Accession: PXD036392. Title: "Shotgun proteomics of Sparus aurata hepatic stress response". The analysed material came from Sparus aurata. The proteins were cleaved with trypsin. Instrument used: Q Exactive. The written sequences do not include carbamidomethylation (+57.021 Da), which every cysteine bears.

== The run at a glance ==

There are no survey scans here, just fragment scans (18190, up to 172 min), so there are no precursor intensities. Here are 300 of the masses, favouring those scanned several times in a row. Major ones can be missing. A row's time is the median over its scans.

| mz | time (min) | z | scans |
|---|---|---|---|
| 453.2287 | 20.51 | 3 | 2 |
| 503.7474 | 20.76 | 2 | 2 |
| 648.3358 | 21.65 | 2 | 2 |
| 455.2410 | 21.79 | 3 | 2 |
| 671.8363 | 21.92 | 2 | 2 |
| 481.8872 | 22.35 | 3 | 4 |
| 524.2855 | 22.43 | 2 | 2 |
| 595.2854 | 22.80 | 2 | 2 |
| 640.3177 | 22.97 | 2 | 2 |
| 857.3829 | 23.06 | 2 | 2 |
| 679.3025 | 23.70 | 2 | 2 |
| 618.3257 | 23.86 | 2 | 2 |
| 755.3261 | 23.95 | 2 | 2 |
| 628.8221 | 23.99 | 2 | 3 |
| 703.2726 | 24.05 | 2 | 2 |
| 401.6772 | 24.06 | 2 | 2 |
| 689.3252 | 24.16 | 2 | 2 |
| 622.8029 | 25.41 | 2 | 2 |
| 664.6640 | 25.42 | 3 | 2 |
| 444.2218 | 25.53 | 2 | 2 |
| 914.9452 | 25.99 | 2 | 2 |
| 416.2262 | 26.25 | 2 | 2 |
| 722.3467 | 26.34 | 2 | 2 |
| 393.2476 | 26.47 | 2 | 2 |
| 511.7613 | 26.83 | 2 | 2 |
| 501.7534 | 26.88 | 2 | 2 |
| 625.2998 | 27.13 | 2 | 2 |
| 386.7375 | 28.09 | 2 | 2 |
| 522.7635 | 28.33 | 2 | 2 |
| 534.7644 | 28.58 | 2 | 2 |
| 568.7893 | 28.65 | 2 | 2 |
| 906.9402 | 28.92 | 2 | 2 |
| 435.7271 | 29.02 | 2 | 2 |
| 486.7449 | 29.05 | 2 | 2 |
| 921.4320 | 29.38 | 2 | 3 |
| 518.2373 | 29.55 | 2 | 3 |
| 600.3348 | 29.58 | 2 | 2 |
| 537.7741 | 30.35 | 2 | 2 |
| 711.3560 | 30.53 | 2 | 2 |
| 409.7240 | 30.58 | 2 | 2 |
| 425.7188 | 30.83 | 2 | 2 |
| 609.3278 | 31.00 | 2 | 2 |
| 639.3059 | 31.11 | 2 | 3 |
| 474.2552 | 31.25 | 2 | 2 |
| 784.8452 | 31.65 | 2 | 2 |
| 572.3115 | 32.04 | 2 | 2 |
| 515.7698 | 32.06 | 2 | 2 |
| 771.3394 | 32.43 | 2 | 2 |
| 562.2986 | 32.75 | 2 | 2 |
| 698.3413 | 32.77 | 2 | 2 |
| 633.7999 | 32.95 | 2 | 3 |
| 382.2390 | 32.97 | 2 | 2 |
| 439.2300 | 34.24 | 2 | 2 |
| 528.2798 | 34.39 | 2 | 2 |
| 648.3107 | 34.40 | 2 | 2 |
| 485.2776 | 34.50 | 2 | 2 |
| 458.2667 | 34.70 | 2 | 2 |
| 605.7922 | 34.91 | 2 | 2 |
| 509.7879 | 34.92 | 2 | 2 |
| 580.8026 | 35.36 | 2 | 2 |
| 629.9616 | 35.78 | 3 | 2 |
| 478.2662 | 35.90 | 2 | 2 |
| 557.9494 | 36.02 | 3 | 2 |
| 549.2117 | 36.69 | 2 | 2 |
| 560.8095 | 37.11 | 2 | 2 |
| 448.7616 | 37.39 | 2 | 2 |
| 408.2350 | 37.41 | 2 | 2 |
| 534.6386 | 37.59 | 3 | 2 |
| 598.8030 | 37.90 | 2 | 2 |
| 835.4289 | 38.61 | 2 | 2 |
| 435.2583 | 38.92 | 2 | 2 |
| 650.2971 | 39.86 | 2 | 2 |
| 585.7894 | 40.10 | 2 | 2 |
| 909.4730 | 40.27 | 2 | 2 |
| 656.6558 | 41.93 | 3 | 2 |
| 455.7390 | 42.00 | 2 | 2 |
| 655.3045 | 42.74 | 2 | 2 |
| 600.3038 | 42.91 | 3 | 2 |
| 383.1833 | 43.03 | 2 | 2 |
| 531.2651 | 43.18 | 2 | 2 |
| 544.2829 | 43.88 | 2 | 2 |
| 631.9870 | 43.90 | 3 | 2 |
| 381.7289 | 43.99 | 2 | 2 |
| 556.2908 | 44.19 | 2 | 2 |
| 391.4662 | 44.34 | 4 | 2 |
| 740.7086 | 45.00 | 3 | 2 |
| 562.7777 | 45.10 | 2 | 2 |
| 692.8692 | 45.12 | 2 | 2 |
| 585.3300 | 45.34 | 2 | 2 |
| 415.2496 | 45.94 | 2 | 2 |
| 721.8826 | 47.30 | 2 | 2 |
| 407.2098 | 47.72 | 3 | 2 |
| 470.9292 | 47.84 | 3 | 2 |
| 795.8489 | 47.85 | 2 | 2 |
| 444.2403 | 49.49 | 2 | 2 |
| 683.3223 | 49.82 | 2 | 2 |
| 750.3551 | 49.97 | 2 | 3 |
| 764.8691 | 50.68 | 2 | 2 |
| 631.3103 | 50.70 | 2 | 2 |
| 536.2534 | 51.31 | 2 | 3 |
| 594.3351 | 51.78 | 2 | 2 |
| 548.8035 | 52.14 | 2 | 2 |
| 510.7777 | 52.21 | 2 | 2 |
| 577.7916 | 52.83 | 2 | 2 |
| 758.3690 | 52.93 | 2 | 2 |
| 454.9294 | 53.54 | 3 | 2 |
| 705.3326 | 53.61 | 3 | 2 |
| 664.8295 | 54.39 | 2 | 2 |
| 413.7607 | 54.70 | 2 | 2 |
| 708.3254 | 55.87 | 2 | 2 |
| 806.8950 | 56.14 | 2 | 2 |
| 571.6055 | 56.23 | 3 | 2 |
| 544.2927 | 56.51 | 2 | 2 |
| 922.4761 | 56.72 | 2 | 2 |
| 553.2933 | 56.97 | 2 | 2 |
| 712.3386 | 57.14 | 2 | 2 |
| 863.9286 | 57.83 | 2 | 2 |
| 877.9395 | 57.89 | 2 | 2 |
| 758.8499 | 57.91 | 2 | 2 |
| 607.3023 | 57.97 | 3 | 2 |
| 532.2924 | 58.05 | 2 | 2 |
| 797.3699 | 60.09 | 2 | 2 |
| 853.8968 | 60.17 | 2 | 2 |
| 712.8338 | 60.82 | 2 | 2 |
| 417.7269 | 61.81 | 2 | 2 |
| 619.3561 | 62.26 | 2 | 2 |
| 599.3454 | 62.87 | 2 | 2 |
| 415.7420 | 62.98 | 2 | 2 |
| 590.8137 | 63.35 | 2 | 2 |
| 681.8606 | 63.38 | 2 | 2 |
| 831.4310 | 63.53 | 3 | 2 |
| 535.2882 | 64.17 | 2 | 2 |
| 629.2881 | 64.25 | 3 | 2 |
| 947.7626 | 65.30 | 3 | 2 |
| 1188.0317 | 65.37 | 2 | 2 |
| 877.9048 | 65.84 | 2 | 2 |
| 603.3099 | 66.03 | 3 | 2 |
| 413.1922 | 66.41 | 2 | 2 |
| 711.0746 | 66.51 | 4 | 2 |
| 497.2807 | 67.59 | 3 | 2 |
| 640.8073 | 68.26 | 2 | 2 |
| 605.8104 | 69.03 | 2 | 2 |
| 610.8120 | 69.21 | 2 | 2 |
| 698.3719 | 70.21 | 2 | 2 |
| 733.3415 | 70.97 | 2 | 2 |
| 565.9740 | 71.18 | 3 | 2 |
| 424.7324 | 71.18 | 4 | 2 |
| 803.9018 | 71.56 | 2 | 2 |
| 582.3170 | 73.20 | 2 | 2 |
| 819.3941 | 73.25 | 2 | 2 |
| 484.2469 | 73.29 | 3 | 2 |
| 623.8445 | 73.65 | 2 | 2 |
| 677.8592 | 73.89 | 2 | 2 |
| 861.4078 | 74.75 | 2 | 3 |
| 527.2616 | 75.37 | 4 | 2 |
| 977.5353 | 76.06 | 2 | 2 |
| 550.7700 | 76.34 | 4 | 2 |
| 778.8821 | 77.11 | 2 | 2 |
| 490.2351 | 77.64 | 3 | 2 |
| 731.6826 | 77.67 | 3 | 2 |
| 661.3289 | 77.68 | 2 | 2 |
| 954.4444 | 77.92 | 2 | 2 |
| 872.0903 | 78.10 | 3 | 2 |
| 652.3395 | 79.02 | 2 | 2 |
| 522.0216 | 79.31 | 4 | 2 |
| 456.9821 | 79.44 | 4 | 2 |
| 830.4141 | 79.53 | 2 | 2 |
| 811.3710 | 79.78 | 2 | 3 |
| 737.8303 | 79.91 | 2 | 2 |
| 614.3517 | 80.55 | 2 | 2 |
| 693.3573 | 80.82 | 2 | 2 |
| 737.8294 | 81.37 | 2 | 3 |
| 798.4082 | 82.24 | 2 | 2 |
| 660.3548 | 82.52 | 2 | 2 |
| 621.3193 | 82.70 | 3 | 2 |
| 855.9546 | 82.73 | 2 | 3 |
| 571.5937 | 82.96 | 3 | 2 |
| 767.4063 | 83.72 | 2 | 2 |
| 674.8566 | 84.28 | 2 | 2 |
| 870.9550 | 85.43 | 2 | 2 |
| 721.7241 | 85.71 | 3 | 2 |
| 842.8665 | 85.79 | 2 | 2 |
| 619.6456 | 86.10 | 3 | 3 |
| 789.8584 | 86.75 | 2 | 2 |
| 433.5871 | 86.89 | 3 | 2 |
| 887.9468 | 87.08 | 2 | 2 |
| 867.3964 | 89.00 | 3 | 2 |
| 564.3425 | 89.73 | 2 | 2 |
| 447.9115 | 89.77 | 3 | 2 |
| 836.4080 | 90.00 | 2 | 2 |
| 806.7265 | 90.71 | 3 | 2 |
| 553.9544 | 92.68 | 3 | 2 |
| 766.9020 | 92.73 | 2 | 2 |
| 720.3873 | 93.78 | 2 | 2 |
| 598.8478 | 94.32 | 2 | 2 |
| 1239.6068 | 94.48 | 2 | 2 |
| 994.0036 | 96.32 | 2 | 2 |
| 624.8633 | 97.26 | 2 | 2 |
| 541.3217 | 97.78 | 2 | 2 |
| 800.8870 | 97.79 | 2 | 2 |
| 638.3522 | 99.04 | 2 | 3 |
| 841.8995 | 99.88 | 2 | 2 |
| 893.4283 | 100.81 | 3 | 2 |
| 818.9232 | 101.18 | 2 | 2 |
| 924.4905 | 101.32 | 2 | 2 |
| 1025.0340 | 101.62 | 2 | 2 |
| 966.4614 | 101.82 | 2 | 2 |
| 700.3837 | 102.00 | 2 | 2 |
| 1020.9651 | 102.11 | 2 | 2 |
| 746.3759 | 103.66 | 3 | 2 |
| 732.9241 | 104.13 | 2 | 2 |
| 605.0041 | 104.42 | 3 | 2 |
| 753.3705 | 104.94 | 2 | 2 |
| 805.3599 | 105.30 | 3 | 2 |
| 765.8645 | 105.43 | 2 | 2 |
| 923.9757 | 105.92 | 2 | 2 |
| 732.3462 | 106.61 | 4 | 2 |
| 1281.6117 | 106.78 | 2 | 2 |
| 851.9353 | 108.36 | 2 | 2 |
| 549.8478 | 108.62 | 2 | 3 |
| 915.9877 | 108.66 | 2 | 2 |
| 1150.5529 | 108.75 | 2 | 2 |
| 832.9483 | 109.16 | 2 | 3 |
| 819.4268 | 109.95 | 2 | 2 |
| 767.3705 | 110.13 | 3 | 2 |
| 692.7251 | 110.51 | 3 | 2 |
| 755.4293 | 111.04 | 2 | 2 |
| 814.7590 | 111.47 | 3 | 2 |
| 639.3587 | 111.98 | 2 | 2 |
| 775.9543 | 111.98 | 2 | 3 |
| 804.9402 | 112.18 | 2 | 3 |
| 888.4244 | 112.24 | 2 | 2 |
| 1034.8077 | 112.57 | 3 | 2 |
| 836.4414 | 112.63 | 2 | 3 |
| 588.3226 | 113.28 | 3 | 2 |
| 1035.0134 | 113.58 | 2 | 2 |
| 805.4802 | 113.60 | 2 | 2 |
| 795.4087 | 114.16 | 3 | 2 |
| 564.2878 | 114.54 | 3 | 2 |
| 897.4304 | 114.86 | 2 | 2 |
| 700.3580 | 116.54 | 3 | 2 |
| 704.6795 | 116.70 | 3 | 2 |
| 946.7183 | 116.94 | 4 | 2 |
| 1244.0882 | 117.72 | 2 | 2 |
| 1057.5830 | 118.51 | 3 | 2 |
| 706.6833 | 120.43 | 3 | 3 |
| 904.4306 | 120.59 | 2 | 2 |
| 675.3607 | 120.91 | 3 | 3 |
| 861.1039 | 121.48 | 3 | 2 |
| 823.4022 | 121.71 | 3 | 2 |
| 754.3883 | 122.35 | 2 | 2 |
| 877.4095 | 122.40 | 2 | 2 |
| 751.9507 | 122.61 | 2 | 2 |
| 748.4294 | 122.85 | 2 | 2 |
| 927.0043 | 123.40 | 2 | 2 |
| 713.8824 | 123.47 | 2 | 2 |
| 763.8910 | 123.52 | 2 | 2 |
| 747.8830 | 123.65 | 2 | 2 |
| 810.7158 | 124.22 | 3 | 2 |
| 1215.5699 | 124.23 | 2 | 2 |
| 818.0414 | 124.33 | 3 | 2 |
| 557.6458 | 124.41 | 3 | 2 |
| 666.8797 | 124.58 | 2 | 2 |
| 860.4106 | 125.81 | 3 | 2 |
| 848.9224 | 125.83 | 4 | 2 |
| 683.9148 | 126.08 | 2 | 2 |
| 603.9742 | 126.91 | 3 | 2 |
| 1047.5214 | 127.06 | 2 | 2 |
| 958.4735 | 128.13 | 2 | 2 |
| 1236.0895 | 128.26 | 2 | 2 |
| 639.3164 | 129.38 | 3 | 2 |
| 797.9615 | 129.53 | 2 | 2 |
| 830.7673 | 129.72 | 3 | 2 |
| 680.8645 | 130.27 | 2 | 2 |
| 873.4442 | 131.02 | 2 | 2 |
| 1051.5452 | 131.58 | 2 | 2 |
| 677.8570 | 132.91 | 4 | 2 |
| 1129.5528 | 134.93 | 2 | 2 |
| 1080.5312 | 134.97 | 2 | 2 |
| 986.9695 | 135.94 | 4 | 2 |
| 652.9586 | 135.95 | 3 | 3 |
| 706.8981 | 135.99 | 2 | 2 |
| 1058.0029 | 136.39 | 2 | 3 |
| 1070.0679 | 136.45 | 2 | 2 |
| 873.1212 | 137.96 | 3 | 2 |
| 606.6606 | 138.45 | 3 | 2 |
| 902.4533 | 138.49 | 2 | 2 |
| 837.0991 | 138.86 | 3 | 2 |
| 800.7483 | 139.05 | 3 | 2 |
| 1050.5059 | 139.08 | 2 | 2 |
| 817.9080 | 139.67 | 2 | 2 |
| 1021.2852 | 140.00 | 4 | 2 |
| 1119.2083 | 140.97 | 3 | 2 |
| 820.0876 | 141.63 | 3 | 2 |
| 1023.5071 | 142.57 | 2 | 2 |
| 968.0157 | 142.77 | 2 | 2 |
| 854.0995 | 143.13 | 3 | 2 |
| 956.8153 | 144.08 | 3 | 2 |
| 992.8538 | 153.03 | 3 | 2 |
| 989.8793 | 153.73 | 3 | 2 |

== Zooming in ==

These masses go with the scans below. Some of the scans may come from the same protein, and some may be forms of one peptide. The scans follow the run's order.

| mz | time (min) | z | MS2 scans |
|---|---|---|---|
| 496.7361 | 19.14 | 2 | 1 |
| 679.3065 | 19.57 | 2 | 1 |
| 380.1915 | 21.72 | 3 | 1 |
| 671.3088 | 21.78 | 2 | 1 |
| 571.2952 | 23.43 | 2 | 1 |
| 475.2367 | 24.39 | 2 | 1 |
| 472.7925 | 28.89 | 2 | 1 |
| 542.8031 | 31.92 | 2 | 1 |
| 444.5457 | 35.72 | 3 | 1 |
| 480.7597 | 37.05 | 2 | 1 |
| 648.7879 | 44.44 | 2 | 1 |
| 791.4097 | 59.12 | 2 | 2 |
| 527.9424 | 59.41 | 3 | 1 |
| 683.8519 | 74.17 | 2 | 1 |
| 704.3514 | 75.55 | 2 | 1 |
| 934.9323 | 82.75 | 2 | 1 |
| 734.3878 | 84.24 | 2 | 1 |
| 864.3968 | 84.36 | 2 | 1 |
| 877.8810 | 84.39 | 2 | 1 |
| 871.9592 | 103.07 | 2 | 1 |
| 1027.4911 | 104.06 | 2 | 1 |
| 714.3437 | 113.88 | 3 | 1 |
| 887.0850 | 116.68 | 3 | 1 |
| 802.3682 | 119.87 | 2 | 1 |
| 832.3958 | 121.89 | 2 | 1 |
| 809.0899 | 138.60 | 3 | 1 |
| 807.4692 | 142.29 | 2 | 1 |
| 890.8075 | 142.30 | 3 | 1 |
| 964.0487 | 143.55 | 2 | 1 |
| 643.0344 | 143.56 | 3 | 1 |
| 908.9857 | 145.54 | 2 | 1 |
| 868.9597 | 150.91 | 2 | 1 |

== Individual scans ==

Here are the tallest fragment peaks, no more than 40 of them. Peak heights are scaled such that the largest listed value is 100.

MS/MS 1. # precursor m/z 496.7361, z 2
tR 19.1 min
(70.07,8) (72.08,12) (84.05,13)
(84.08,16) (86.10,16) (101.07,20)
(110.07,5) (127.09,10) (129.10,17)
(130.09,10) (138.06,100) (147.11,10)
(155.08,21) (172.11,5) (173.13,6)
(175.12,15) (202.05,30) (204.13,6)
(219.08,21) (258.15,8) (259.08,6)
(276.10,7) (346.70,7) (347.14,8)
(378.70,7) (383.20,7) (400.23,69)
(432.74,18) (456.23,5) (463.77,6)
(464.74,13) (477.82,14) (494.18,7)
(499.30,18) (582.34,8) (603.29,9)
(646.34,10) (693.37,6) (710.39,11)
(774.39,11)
Ion assignments:
175.12,y1
400.23,y3
499.30,y4
646.34,y5
774.39,y6
219.08,b2
347.14,b3
494.18,b4
383.20,y3-NH3
582.34,y5-CH4SO
710.39,y6-CH4SO
155.08,b2-CH4SO
464.74,parent-CH4SO(2+)
70.07,imm. P
72.08,imm. V
84.05,imm. Q-NH3
101.07,imm. Q
Sequences that fit:
1. AM(ox)QM(ox)VPQR 0.99

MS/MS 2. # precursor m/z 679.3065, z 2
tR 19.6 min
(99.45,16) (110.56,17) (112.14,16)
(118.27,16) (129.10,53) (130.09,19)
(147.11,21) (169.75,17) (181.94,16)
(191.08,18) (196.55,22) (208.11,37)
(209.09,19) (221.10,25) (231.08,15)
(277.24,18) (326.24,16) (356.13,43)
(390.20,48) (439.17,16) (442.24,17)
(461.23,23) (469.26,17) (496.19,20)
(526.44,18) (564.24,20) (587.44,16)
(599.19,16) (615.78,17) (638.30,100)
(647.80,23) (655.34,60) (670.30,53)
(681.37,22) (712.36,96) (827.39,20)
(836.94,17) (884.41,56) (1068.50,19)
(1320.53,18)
Ion assignments:
147.11,y1
390.20,y4
461.23,y5
655.34,y7
712.36,y8
827.39,y9
884.41,y10
129.10,y1-H2O
130.09,y1-NH3
638.30,y7-NH3
1068.50,y12-CH4SO
208.11,b2-H2O
209.09,b2-NH3
356.13,b3-NH3
670.30,parent-H2O(2+)
Sequences that fit:
1. QPM(ox)TGDGPPAGGEK 0.99

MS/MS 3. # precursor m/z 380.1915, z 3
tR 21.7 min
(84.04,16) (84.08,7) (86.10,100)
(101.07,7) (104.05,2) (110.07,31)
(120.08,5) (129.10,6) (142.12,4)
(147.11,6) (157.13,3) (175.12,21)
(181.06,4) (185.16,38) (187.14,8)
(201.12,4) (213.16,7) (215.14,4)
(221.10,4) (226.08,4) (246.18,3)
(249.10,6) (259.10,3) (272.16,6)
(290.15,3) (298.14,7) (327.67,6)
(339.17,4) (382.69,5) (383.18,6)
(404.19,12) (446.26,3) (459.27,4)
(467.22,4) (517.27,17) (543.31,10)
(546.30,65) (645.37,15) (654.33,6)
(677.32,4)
Ion assignments:
175.12,y1
290.15,y2
404.19,y3
517.27,y4
654.33,y5
327.67,y5(2+)
382.69,y6-H2O(2+)
383.18,y6-NH3(2+)
226.08,b2-H2O
339.17,b3-H2O
467.22,b4-H2O
101.07,a1
84.04,imm. Q-NH3
86.10,imm. L/I
110.07,imm. H
Sequences that fit:
1. QDLQHLNDR 0.99

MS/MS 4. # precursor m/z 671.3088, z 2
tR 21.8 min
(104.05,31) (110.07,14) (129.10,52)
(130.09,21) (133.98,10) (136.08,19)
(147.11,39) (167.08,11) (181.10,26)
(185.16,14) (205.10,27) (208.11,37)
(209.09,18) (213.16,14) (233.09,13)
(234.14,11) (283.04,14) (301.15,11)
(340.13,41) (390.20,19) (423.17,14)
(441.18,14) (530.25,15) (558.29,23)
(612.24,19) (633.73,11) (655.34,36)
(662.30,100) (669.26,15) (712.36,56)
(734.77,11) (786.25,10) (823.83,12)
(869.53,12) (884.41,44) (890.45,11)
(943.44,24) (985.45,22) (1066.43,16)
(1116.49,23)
Relative to scan 2, the neutral mass is about 16.00 Da lighter. Recurring here: scan 2's y1, y4, y7, y8 and y10.
Ion assignments:
147.11,y1
390.20,y4
558.29,y6
655.34,y7
712.36,y8
884.41,y10
985.45,y11
1116.49,y12
129.10,y1-H2O
130.09,y1-NH3
208.11,b2-H2O
209.09,b2-NH3
340.13,b3-NH3
441.18,b4-NH3
612.24,b6-H2O
669.26,b7-H2O
662.30,parent-H2O(2+)
205.10,int(MT-CO)
233.09,int(MT)
104.05,imm. M
Sequences that fit:
1. QPMTGDGPPAGGEK 0.99

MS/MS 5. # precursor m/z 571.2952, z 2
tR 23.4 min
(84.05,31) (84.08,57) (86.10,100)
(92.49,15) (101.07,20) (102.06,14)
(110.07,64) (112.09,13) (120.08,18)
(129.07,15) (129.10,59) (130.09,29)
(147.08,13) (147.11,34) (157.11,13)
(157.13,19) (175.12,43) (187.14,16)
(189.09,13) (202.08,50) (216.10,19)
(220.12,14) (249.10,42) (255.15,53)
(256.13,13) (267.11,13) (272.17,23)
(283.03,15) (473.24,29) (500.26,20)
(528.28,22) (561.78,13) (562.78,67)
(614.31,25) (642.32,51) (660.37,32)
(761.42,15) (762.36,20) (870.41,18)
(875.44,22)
Ion assignments:
175.12,y1
272.17,y2
500.26,y4
614.31,y5
528.28,b4
642.32,b5
870.41,b7
157.11,y1-H2O
255.15,y2-NH3
256.13,b4-NH3(2+)
562.78,parent-NH3(2+)
84.05,imm. E-H2O
86.10,imm. L/I
102.06,imm. E
112.09,imm. R-NH3
Sequences that fit:
1. RLEENPMPR 0.90

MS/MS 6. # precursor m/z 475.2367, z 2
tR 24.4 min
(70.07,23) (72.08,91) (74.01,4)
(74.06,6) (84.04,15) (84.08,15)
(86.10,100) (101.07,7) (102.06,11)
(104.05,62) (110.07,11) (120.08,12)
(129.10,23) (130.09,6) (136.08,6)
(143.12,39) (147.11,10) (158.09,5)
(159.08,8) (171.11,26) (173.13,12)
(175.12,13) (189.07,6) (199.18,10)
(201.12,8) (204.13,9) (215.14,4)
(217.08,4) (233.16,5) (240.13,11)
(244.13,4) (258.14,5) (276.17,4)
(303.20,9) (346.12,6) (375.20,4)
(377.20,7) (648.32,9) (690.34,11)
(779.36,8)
Ion assignments:
147.11,y1
204.13,y2
303.20,y3
648.32,y6
779.36,y7
171.11,b2
129.10,y1-H2O
130.09,y1-NH3
143.12,a2
217.08,int(SE)
346.12,int(SEE)
72.08,imm. V
84.04,imm. E-H2O
84.08,imm. K-NH3
102.06,imm. E
104.05,imm. M
Sequences that fit:
1. VAMSEEVGK 0.99

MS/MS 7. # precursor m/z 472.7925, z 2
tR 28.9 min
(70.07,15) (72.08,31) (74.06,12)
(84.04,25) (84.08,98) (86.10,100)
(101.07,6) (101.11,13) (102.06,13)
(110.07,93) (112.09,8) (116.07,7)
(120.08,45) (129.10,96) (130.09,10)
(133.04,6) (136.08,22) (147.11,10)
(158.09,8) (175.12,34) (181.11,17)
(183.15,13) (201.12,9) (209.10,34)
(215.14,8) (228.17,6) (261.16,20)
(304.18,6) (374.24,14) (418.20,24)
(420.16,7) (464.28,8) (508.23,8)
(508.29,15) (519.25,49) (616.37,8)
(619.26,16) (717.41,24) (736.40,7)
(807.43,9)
Ion assignments:
147.11,y1
261.16,y3
374.24,y4
616.37,y6
717.41,y7
228.17,b2
129.10,y1-H2O
130.09,y1-NH3
101.11,a1
464.28,parent-NH3(2+)
72.08,imm. V
74.06,imm. T
84.04,imm. E-H2O
84.08,imm. K-NH3
86.10,imm. L/I
102.06,imm. E
Sequences that fit:
1. KVTLELGGK 0.85

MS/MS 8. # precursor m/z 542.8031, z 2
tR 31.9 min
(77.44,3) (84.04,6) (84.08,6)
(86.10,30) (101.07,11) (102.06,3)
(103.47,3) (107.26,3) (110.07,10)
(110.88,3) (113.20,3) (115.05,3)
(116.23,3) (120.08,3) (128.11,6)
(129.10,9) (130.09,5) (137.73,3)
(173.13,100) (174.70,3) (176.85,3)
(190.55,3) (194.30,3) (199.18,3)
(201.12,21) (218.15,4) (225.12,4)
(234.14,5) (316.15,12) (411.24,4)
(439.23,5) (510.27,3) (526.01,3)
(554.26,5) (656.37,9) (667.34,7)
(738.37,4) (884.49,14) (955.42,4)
Ion assignments:
218.15,y2
656.37,y6
884.49,y8
201.12,b2
316.15,b3
129.10,y1-H2O
130.09,y1-NH3
173.13,a2
439.23,int(LSTH)
84.08,imm. K-NH3
86.10,imm. L/I
110.07,imm. H
Sequences that fit:
1. TVDLSTHLAK 0.90

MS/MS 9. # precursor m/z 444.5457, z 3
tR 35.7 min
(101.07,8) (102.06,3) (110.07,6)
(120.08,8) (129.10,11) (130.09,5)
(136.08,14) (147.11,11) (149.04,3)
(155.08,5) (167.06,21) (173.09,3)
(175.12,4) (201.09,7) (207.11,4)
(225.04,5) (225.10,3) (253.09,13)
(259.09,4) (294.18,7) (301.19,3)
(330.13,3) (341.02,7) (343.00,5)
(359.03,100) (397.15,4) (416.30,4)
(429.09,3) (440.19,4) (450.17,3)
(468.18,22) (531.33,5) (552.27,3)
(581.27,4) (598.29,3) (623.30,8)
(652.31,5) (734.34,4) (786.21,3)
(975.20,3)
Ion assignments:
147.11,y1
294.18,y2
552.27,y4
623.30,y5
253.09,b2
397.15,b4
468.18,b5
581.27,b6
129.10,y1-H2O
130.09,y1-NH3
734.34,y6-NH3
450.17,b5-H2O
225.10,a2
440.19,a5
330.13,int(AEE)
101.07,imm. Q
102.06,imm. E
110.07,imm. H
120.08,imm. F
Sequences that fit:
1. DHSGALQAEEFK 0.99

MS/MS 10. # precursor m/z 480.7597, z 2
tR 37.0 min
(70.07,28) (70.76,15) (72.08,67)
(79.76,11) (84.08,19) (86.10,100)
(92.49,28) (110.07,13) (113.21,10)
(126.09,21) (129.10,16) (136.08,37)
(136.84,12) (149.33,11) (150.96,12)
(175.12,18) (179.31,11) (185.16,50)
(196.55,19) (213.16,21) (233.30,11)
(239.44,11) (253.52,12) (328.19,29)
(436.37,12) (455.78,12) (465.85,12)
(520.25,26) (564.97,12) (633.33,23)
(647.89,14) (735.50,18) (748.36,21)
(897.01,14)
Ion assignments:
175.12,y1
520.25,y6
633.33,y7
748.36,y8
213.16,b2
328.19,b3
185.16,a2
72.08,imm. V
86.10,imm. L/I
Sequences that fit:
1. VLDLGSGSGR 0.90

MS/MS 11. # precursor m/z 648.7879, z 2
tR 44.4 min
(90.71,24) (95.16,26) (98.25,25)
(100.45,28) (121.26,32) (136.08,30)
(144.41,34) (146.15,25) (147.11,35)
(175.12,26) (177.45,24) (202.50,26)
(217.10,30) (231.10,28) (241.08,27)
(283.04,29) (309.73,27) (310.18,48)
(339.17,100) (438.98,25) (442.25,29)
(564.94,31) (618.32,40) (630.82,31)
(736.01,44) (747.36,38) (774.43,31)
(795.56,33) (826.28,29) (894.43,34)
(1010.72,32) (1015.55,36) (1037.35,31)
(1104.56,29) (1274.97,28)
Ion assignments: nothing assigned
Sequences that fit: no reliable match

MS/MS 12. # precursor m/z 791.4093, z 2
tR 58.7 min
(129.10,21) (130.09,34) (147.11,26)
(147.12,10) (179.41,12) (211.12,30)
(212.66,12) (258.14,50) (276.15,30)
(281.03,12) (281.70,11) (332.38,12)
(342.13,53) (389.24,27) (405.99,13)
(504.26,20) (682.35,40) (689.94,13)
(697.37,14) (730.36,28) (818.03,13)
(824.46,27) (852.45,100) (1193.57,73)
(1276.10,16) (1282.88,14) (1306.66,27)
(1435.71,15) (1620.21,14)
Ion assignments:
147.11,y1
276.15,y2
389.24,y3
504.26,y4
730.36,y6
682.35,b6
852.45,b8
1193.57,b11
1306.66,b12
1435.71,b13
129.10,y1-H2O
130.09,y1-NH3
258.14,y2-H2O
211.12,b2-NH3
824.46,a8
342.13,int(PED)
Sequences that fit:
1. ARPLEDGLPEDIEK 0.90

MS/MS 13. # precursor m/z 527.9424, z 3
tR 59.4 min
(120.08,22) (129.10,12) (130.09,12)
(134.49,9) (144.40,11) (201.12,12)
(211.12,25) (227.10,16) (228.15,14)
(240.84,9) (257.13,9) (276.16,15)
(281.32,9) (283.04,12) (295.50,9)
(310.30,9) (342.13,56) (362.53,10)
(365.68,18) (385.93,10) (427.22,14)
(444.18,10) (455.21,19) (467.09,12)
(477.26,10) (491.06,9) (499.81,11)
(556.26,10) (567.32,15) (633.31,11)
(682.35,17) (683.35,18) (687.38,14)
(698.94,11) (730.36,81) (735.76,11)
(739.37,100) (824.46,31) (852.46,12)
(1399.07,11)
The same neutral mass as scan 12, in a different charge state. The peaks in common include scan 12's b6, b8, y2 and y6.
Ion assignments:
276.16,y2
633.31,y5
730.36,y6
365.68,y6(2+)
228.15,b2
567.32,b5
682.35,b6
739.37,b7
852.46,b8
129.10,y1-H2O
130.09,y1-NH3
211.12,b2-NH3
824.46,a8
227.10,int(PE)
342.13,int(PED)
455.21,int(PLED)
Sequences that fit:
1. ARPLEDGLPEDIEK 0.99

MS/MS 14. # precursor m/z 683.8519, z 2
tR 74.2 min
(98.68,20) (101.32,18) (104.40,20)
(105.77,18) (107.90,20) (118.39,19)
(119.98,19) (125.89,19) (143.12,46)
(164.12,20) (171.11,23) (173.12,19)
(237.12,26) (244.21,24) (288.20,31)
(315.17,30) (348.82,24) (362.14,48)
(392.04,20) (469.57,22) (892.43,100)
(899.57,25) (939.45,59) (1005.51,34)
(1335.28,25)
Ion assignments:
288.20,y2
939.45,y8
171.11,b2
315.17,b4
143.12,a2
Sequences that fit:
1. AVGSISNTSFDIR 0.90

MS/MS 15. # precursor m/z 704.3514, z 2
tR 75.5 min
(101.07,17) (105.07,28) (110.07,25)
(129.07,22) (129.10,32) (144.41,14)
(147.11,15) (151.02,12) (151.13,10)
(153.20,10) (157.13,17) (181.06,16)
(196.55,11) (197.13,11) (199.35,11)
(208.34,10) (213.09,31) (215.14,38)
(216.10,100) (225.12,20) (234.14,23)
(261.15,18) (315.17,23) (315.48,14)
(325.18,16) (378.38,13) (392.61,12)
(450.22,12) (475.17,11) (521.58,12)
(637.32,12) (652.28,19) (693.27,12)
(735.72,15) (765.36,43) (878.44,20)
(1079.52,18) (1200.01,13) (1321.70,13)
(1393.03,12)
Ion assignments:
147.11,y1
234.14,y2
450.22,y4
652.28,y6
765.36,y7
878.44,y8
1079.52,y10
216.10,b2
129.10,y1-H2O
315.17,int(LSN)
101.07,imm. Q
Sequences that fit:
1. SQLSNILSDTDSK 0.99

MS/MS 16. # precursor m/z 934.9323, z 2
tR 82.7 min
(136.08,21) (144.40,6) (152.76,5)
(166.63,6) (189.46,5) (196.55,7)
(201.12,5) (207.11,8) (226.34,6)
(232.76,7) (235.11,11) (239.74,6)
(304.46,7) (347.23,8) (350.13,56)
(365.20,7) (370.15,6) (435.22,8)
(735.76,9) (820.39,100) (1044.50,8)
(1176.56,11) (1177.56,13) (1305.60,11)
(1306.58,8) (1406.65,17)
Ion assignments:
347.23,y3
820.39,y7
1176.56,y10
1305.60,y11
1406.65,y12
235.11,b2
350.13,b3
1044.50,y9-NH3
207.11,a2
201.12,int(SL)
136.08,imm. Y
1177.56,y10 13C
Sequences that fit:
1. YADLTEDQLPSCESLK 0.90

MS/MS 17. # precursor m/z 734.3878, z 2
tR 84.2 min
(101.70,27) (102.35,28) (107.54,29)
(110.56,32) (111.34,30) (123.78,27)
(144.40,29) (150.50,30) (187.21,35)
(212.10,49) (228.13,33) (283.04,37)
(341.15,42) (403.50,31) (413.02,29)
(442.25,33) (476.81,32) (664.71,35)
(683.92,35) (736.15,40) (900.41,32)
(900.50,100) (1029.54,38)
Ion assignments:
900.50,y8
1029.54,y9
228.13,b2
442.25,y8-NH3(2+)
341.15,int(PNE)
Sequences that fit:
1. LNPNEPVSLDELK 0.90

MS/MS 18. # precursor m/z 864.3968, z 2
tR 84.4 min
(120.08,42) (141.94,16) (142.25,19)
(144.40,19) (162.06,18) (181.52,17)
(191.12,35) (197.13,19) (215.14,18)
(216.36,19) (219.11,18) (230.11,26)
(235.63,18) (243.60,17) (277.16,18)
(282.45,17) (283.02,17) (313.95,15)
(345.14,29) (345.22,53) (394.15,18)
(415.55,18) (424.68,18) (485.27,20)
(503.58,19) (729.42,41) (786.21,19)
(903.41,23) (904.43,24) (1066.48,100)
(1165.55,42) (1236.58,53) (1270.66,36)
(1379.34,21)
Ion assignments:
345.22,y3
903.41,y8
1066.48,y9
1165.55,y10
1236.58,y11
219.11,b2
191.12,a2
230.11,int(SAA)
345.14,int(DSAA)
120.08,imm. F
Sequences that fit:
1. AFDSAAVYENEADLGR 0.90

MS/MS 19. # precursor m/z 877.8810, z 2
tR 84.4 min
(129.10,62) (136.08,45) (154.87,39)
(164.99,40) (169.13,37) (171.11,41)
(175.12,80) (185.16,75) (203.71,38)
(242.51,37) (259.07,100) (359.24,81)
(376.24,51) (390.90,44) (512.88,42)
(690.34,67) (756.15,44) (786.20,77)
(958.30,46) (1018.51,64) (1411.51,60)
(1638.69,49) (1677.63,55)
Ion assignments: nothing assigned
Sequences that fit: unknown

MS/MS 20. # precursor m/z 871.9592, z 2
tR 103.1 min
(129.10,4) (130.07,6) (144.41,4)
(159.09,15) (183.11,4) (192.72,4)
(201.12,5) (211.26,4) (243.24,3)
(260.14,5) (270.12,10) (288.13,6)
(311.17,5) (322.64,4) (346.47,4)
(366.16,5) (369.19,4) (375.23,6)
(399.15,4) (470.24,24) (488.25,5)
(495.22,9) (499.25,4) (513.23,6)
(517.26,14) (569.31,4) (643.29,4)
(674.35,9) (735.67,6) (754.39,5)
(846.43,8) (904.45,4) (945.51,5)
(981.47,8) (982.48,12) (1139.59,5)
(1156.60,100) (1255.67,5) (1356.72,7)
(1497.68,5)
Ion assignments:
375.23,y3
674.35,y6
846.43,y8
945.51,y9
1156.60,y11
1255.67,y12
1356.72,y13
201.12,b2
488.25,b4
183.11,b2-H2O
369.19,b3-H2O
470.24,b4-H2O
569.31,b5-H2O
260.14,int(TW-CO)
270.12,int(TW-H2O)
288.13,int(TW)
311.17,int(VPN)
159.09,imm. W
Sequences that fit:
1. VTWTVPNVATPSDISR 0.99

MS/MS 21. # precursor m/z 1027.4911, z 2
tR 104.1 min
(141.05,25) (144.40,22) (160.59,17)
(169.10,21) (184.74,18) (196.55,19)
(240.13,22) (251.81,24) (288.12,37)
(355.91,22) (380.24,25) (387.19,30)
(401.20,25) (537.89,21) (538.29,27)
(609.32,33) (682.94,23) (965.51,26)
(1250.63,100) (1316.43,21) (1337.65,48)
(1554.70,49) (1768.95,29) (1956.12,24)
Ion assignments:
538.29,y4
288.12,b3
401.20,b4
Sequences that fit:
1. AESLEEFCRSLGHSYLR 0.60

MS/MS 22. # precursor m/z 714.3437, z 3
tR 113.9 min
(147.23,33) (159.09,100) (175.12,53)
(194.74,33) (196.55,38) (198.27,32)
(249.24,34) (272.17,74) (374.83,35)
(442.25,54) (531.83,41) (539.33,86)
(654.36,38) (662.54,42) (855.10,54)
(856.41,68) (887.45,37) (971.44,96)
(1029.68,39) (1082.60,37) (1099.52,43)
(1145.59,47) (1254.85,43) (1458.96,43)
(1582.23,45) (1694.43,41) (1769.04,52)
Ion assignments: nothing assigned
Sequences that fit: none found

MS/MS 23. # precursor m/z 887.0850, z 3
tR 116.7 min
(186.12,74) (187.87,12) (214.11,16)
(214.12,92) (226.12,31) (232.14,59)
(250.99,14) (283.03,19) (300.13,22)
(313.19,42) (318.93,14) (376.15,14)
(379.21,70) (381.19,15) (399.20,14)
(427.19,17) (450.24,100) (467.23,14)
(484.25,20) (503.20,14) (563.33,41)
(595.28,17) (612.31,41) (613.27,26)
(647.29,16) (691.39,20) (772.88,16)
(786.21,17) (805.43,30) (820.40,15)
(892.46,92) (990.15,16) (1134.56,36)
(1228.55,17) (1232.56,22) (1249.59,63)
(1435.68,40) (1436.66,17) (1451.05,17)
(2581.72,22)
Ion assignments:
232.14,y2
379.21,y3
450.24,y4
563.33,y5
691.39,y6
805.43,y7
892.46,y8
1134.56,y10
1249.59,y11
1435.68,y12
214.12,b2
313.19,b3
484.25,b5
612.31,b6
1232.56,y11-NH3
467.23,b5-NH3
595.28,b6-NH3
820.40,b8-NH3
186.12,a2
226.12,int(QP)
300.13,int(NGQ)
399.20,int(VNGQ)
427.19,int(PQSN)
613.27,int(PQSNW)
Sequences that fit:
1. NVVNGQPQSNWWDNQSNQIAFGR 0.99

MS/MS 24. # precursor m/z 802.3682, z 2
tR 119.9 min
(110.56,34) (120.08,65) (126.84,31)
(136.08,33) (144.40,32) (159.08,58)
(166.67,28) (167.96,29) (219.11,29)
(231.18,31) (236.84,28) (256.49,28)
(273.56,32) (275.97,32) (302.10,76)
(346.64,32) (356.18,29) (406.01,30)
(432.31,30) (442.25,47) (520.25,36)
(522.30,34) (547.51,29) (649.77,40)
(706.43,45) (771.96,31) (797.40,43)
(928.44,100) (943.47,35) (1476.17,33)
Ion assignments:
797.40,y7
928.44,y8
302.10,b3
159.08,a2
120.08,imm. F
136.08,imm. Y
Sequences that fit:
1. DADFNIMLATDSYK 0.60

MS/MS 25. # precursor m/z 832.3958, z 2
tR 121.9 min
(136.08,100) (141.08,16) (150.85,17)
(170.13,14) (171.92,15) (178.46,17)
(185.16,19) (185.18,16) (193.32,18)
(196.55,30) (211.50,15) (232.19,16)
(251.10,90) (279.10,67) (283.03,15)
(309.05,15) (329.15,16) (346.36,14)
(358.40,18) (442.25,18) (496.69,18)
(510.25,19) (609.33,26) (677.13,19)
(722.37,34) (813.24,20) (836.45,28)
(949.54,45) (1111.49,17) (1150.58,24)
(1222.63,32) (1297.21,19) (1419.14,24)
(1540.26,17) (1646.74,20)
Ion assignments:
510.25,y4
609.33,y5
836.45,y7
949.54,y8
1222.63,y11
279.10,b2
251.10,a2
329.15,int(NVD)
136.08,imm. Y
Sequences that fit:
1. DYYSGEILNVDFTK 0.90

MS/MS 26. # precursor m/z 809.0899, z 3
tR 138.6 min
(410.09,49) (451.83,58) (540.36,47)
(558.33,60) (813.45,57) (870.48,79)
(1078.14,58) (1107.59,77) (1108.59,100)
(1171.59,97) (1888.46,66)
Ion assignments:
558.33,y6
813.45,y9
870.48,y10
1171.59,y13
1107.59,y13-CH4SO
1108.59,y13-CH4SO 13C
Sequences that fit:
1. EVGFPEGVVNILPGM(ox)GPSAGAAIAR 0.60

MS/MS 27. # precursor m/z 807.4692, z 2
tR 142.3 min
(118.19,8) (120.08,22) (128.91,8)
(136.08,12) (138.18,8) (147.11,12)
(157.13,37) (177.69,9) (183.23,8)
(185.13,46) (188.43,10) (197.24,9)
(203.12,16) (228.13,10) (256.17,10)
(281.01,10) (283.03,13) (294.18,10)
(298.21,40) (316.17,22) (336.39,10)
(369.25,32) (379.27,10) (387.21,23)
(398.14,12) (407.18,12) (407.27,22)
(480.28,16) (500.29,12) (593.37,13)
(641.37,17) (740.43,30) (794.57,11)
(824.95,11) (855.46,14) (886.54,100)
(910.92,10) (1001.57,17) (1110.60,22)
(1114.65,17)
Ion assignments:
147.11,y1
480.28,y4
593.37,y5
886.54,y8
1001.57,y9
1114.65,y10
185.13,b2
298.21,b3
369.25,b4
500.29,b5
157.13,a2
294.18,int(PPV)
316.17,int(LAM)
407.27,int(PPVI)
641.37,int(PPVIYA)
136.08,imm. Y
Sequences that fit:
1. AILAMLDPPVIYAVK 0.99

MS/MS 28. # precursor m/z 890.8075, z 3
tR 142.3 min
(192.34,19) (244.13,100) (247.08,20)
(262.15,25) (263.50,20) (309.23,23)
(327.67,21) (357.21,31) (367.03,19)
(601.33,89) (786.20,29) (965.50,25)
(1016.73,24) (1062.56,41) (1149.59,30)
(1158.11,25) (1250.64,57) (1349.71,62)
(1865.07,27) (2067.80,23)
Ion assignments:
262.15,y2
601.33,y5
1062.56,y9
1149.59,y10
1250.64,y11
1349.71,y12
244.13,b3
357.21,b4
Sequences that fit:
1. TAALVGISTAADHIVTSFNSLPIESR 0.90

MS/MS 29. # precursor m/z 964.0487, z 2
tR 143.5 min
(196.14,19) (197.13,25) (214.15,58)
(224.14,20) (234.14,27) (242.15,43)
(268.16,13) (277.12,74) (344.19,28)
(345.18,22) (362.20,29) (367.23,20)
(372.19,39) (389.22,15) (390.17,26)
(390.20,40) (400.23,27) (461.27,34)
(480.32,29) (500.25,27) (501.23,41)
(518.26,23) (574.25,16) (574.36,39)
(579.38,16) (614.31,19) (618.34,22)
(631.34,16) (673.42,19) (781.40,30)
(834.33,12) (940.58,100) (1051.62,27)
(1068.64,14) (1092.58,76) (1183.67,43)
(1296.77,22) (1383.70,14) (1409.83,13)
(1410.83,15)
Ion assignments:
234.14,y2
362.20,y3
461.27,y4
574.36,y5
673.42,y6
940.58,y9
1068.64,y10
1183.67,y11
1409.83,y13
242.15,b2
389.22,b3
518.26,b4
631.34,b5
344.19,y3-H2O
345.18,y3-NH3
1051.62,y10-NH3
224.14,b2-H2O
372.19,b3-NH3
500.25,b4-H2O
501.23,b4-NH3
614.31,b5-NH3
214.15,a2
268.16,int(PGL)
277.12,int(FE)
367.23,int(PGLV)
390.20,int(IFE)
480.32,int(PGLVL)
579.38,int(PGLVLV)
1410.83,y13 13C
Sequences that fit:
1. QIFELLDQPGLVLVQSK 0.99

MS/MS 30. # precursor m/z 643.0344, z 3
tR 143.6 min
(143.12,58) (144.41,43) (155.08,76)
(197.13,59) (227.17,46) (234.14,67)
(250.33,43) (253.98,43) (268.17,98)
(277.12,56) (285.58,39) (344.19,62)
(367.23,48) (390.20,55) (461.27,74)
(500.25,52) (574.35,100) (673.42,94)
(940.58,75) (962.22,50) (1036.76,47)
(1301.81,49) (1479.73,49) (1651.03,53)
Same neutral mass as scan 29, in a different charge state and at about the same time. Recurring here: that scan's y2, y4, y5, y6 and y9.
Ion assignments:
234.14,y2
461.27,y4
574.35,y5
673.42,y6
940.58,y9
344.19,y3-H2O
500.25,b4-H2O
268.17,int(PGL)
367.23,int(PGLV)
390.20,int(IFE)
Sequences that fit:
1. QIFELLDQPGLVLVQSK 0.90

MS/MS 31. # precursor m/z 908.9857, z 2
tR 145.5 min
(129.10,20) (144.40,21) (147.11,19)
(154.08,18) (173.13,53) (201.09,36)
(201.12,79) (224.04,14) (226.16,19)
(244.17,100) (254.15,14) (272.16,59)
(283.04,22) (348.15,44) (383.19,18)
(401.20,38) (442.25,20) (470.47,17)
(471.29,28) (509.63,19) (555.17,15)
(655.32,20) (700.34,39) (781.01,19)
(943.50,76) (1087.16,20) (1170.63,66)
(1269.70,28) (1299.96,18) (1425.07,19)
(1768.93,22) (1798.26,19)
Ion assignments:
147.11,y1
244.17,y2
471.29,y4
943.50,y8
1170.63,y10
1269.70,y11
201.12,b2
272.16,b3
401.20,b4
129.10,y1-H2O
226.16,y2-H2O
254.15,b3-H2O
383.19,b4-H2O
173.13,a2
201.09,int(AE)
348.15,int(AEF)
Sequences that fit:
1. SLAEFVNIMNNLNLPK 0.99

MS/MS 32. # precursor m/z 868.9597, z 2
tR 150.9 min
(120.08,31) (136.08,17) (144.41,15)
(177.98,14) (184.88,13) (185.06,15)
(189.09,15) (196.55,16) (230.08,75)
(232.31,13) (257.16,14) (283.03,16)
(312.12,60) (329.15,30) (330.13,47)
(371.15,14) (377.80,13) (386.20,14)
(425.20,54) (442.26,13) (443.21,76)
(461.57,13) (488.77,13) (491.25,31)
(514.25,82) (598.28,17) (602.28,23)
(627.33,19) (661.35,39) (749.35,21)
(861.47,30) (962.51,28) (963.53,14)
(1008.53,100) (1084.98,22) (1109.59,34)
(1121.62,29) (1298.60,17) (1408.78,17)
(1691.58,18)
Ion assignments:
1008.53,y8
1121.62,y9
1408.78,y12
230.08,b2
329.15,b3
312.12,b3-NH3
598.28,b6-H2O
602.28,int(PVFEE)
749.35,int(PVFEEF)
120.08,imm. F
Sequences that fit:
1. DNVSSLLPVFEEFLK 0.90

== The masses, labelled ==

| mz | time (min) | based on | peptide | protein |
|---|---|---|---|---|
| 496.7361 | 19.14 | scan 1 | AM(ox)QM(ox)VPQR | ACTN4 |
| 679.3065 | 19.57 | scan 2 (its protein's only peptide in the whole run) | QPM(ox)TGDGPPAGGEK | Solute carrier family 3 member 2a (A0A671YZB2) (rests on one peptide) |
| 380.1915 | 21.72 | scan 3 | QDLQHLNDR | LMNB2 |
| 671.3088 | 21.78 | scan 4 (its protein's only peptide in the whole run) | QPMTGDGPPAGGEK | Solute carrier family 3 member 2a (A0A671YZB2) (rests on one peptide) |
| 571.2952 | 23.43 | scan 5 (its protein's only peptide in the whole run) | RLEENPMPR | pm20d1.2 (rests on one peptide) |
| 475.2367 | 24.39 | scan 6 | VAMSEEVGK | PLPBP |
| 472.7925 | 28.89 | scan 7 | KVTLELGGK | ALDH2 |
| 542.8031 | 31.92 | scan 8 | TVDLSTHLAK | RPN1 |
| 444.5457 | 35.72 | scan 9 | DHSGALQAEEFK | ACTN4 |
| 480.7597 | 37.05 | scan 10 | VLDLGSGSGR | Arsenite methyltransferase (A0A671XKW9) |
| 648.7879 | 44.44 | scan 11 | unassigned | - |
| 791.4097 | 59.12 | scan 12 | ARPLEDGLPEDIEK | EEF2 |
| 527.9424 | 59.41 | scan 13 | ARPLEDGLPEDIEK | EEF2 |
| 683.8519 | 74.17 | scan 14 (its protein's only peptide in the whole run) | AVGSISNTSFDIR | CLUH (rests on one peptide) |
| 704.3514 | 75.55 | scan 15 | SQLSNILSDTDSK | s100u |
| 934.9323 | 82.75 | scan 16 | YADLTEDQLPSCESLK | Phosphoglycerate mutase (A0A671YQM0) |
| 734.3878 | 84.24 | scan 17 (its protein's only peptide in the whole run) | LNPNEPVSLDELK | ADI1 (rests on one peptide) |
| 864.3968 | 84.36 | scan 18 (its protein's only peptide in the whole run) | AFDSAAVYENEADLGR | Zgc:101765 (A0A671TMT1) (rests on one peptide) |
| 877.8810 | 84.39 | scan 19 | unassigned | - |
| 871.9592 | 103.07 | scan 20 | VTWTVPNVATPSDISR | FN1 |
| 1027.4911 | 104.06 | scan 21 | AESLEEFCRSLGHSYLR (uncertain) | ABHD10, if the peptide is right |
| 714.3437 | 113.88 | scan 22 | unassigned | - |
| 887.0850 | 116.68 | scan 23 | NVVNGQPQSNWWDNQSNQIAFGR | Alpha-amylase (A0A671YDE8) |
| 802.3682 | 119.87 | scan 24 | DADFNIMLATDSYK (uncertain) | NAMPT, if the peptide is right |
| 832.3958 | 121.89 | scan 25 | DYYSGEILNVDFTK | SERPINA4 |
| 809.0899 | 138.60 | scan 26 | EVGFPEGVVNILPGM(ox)GPSAGAAIAR (uncertain) | ALDH2, if the peptide is right |
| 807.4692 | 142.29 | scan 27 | AILAMLDPPVIYAVK | anxa13 |
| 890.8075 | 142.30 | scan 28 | TAALVGISTAADHIVTSFNSLPIESR | ABHD10 |
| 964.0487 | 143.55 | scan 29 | QIFELLDQPGLVLVQSK | PAICS |
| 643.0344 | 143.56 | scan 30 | QIFELLDQPGLVLVQSK | PAICS |
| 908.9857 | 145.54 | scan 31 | SLAEFVNIMNNLNLPK | ETHE1 |
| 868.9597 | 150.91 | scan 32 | DNVSSLLPVFEEFLK | GCN1 |

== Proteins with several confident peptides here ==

- Scans 1 and 9: 2 peptides of Actinin alpha 4 (ACTN4, A0A671WKF9). These scans cover residues 594-601 and 748-759 of its 814 residues.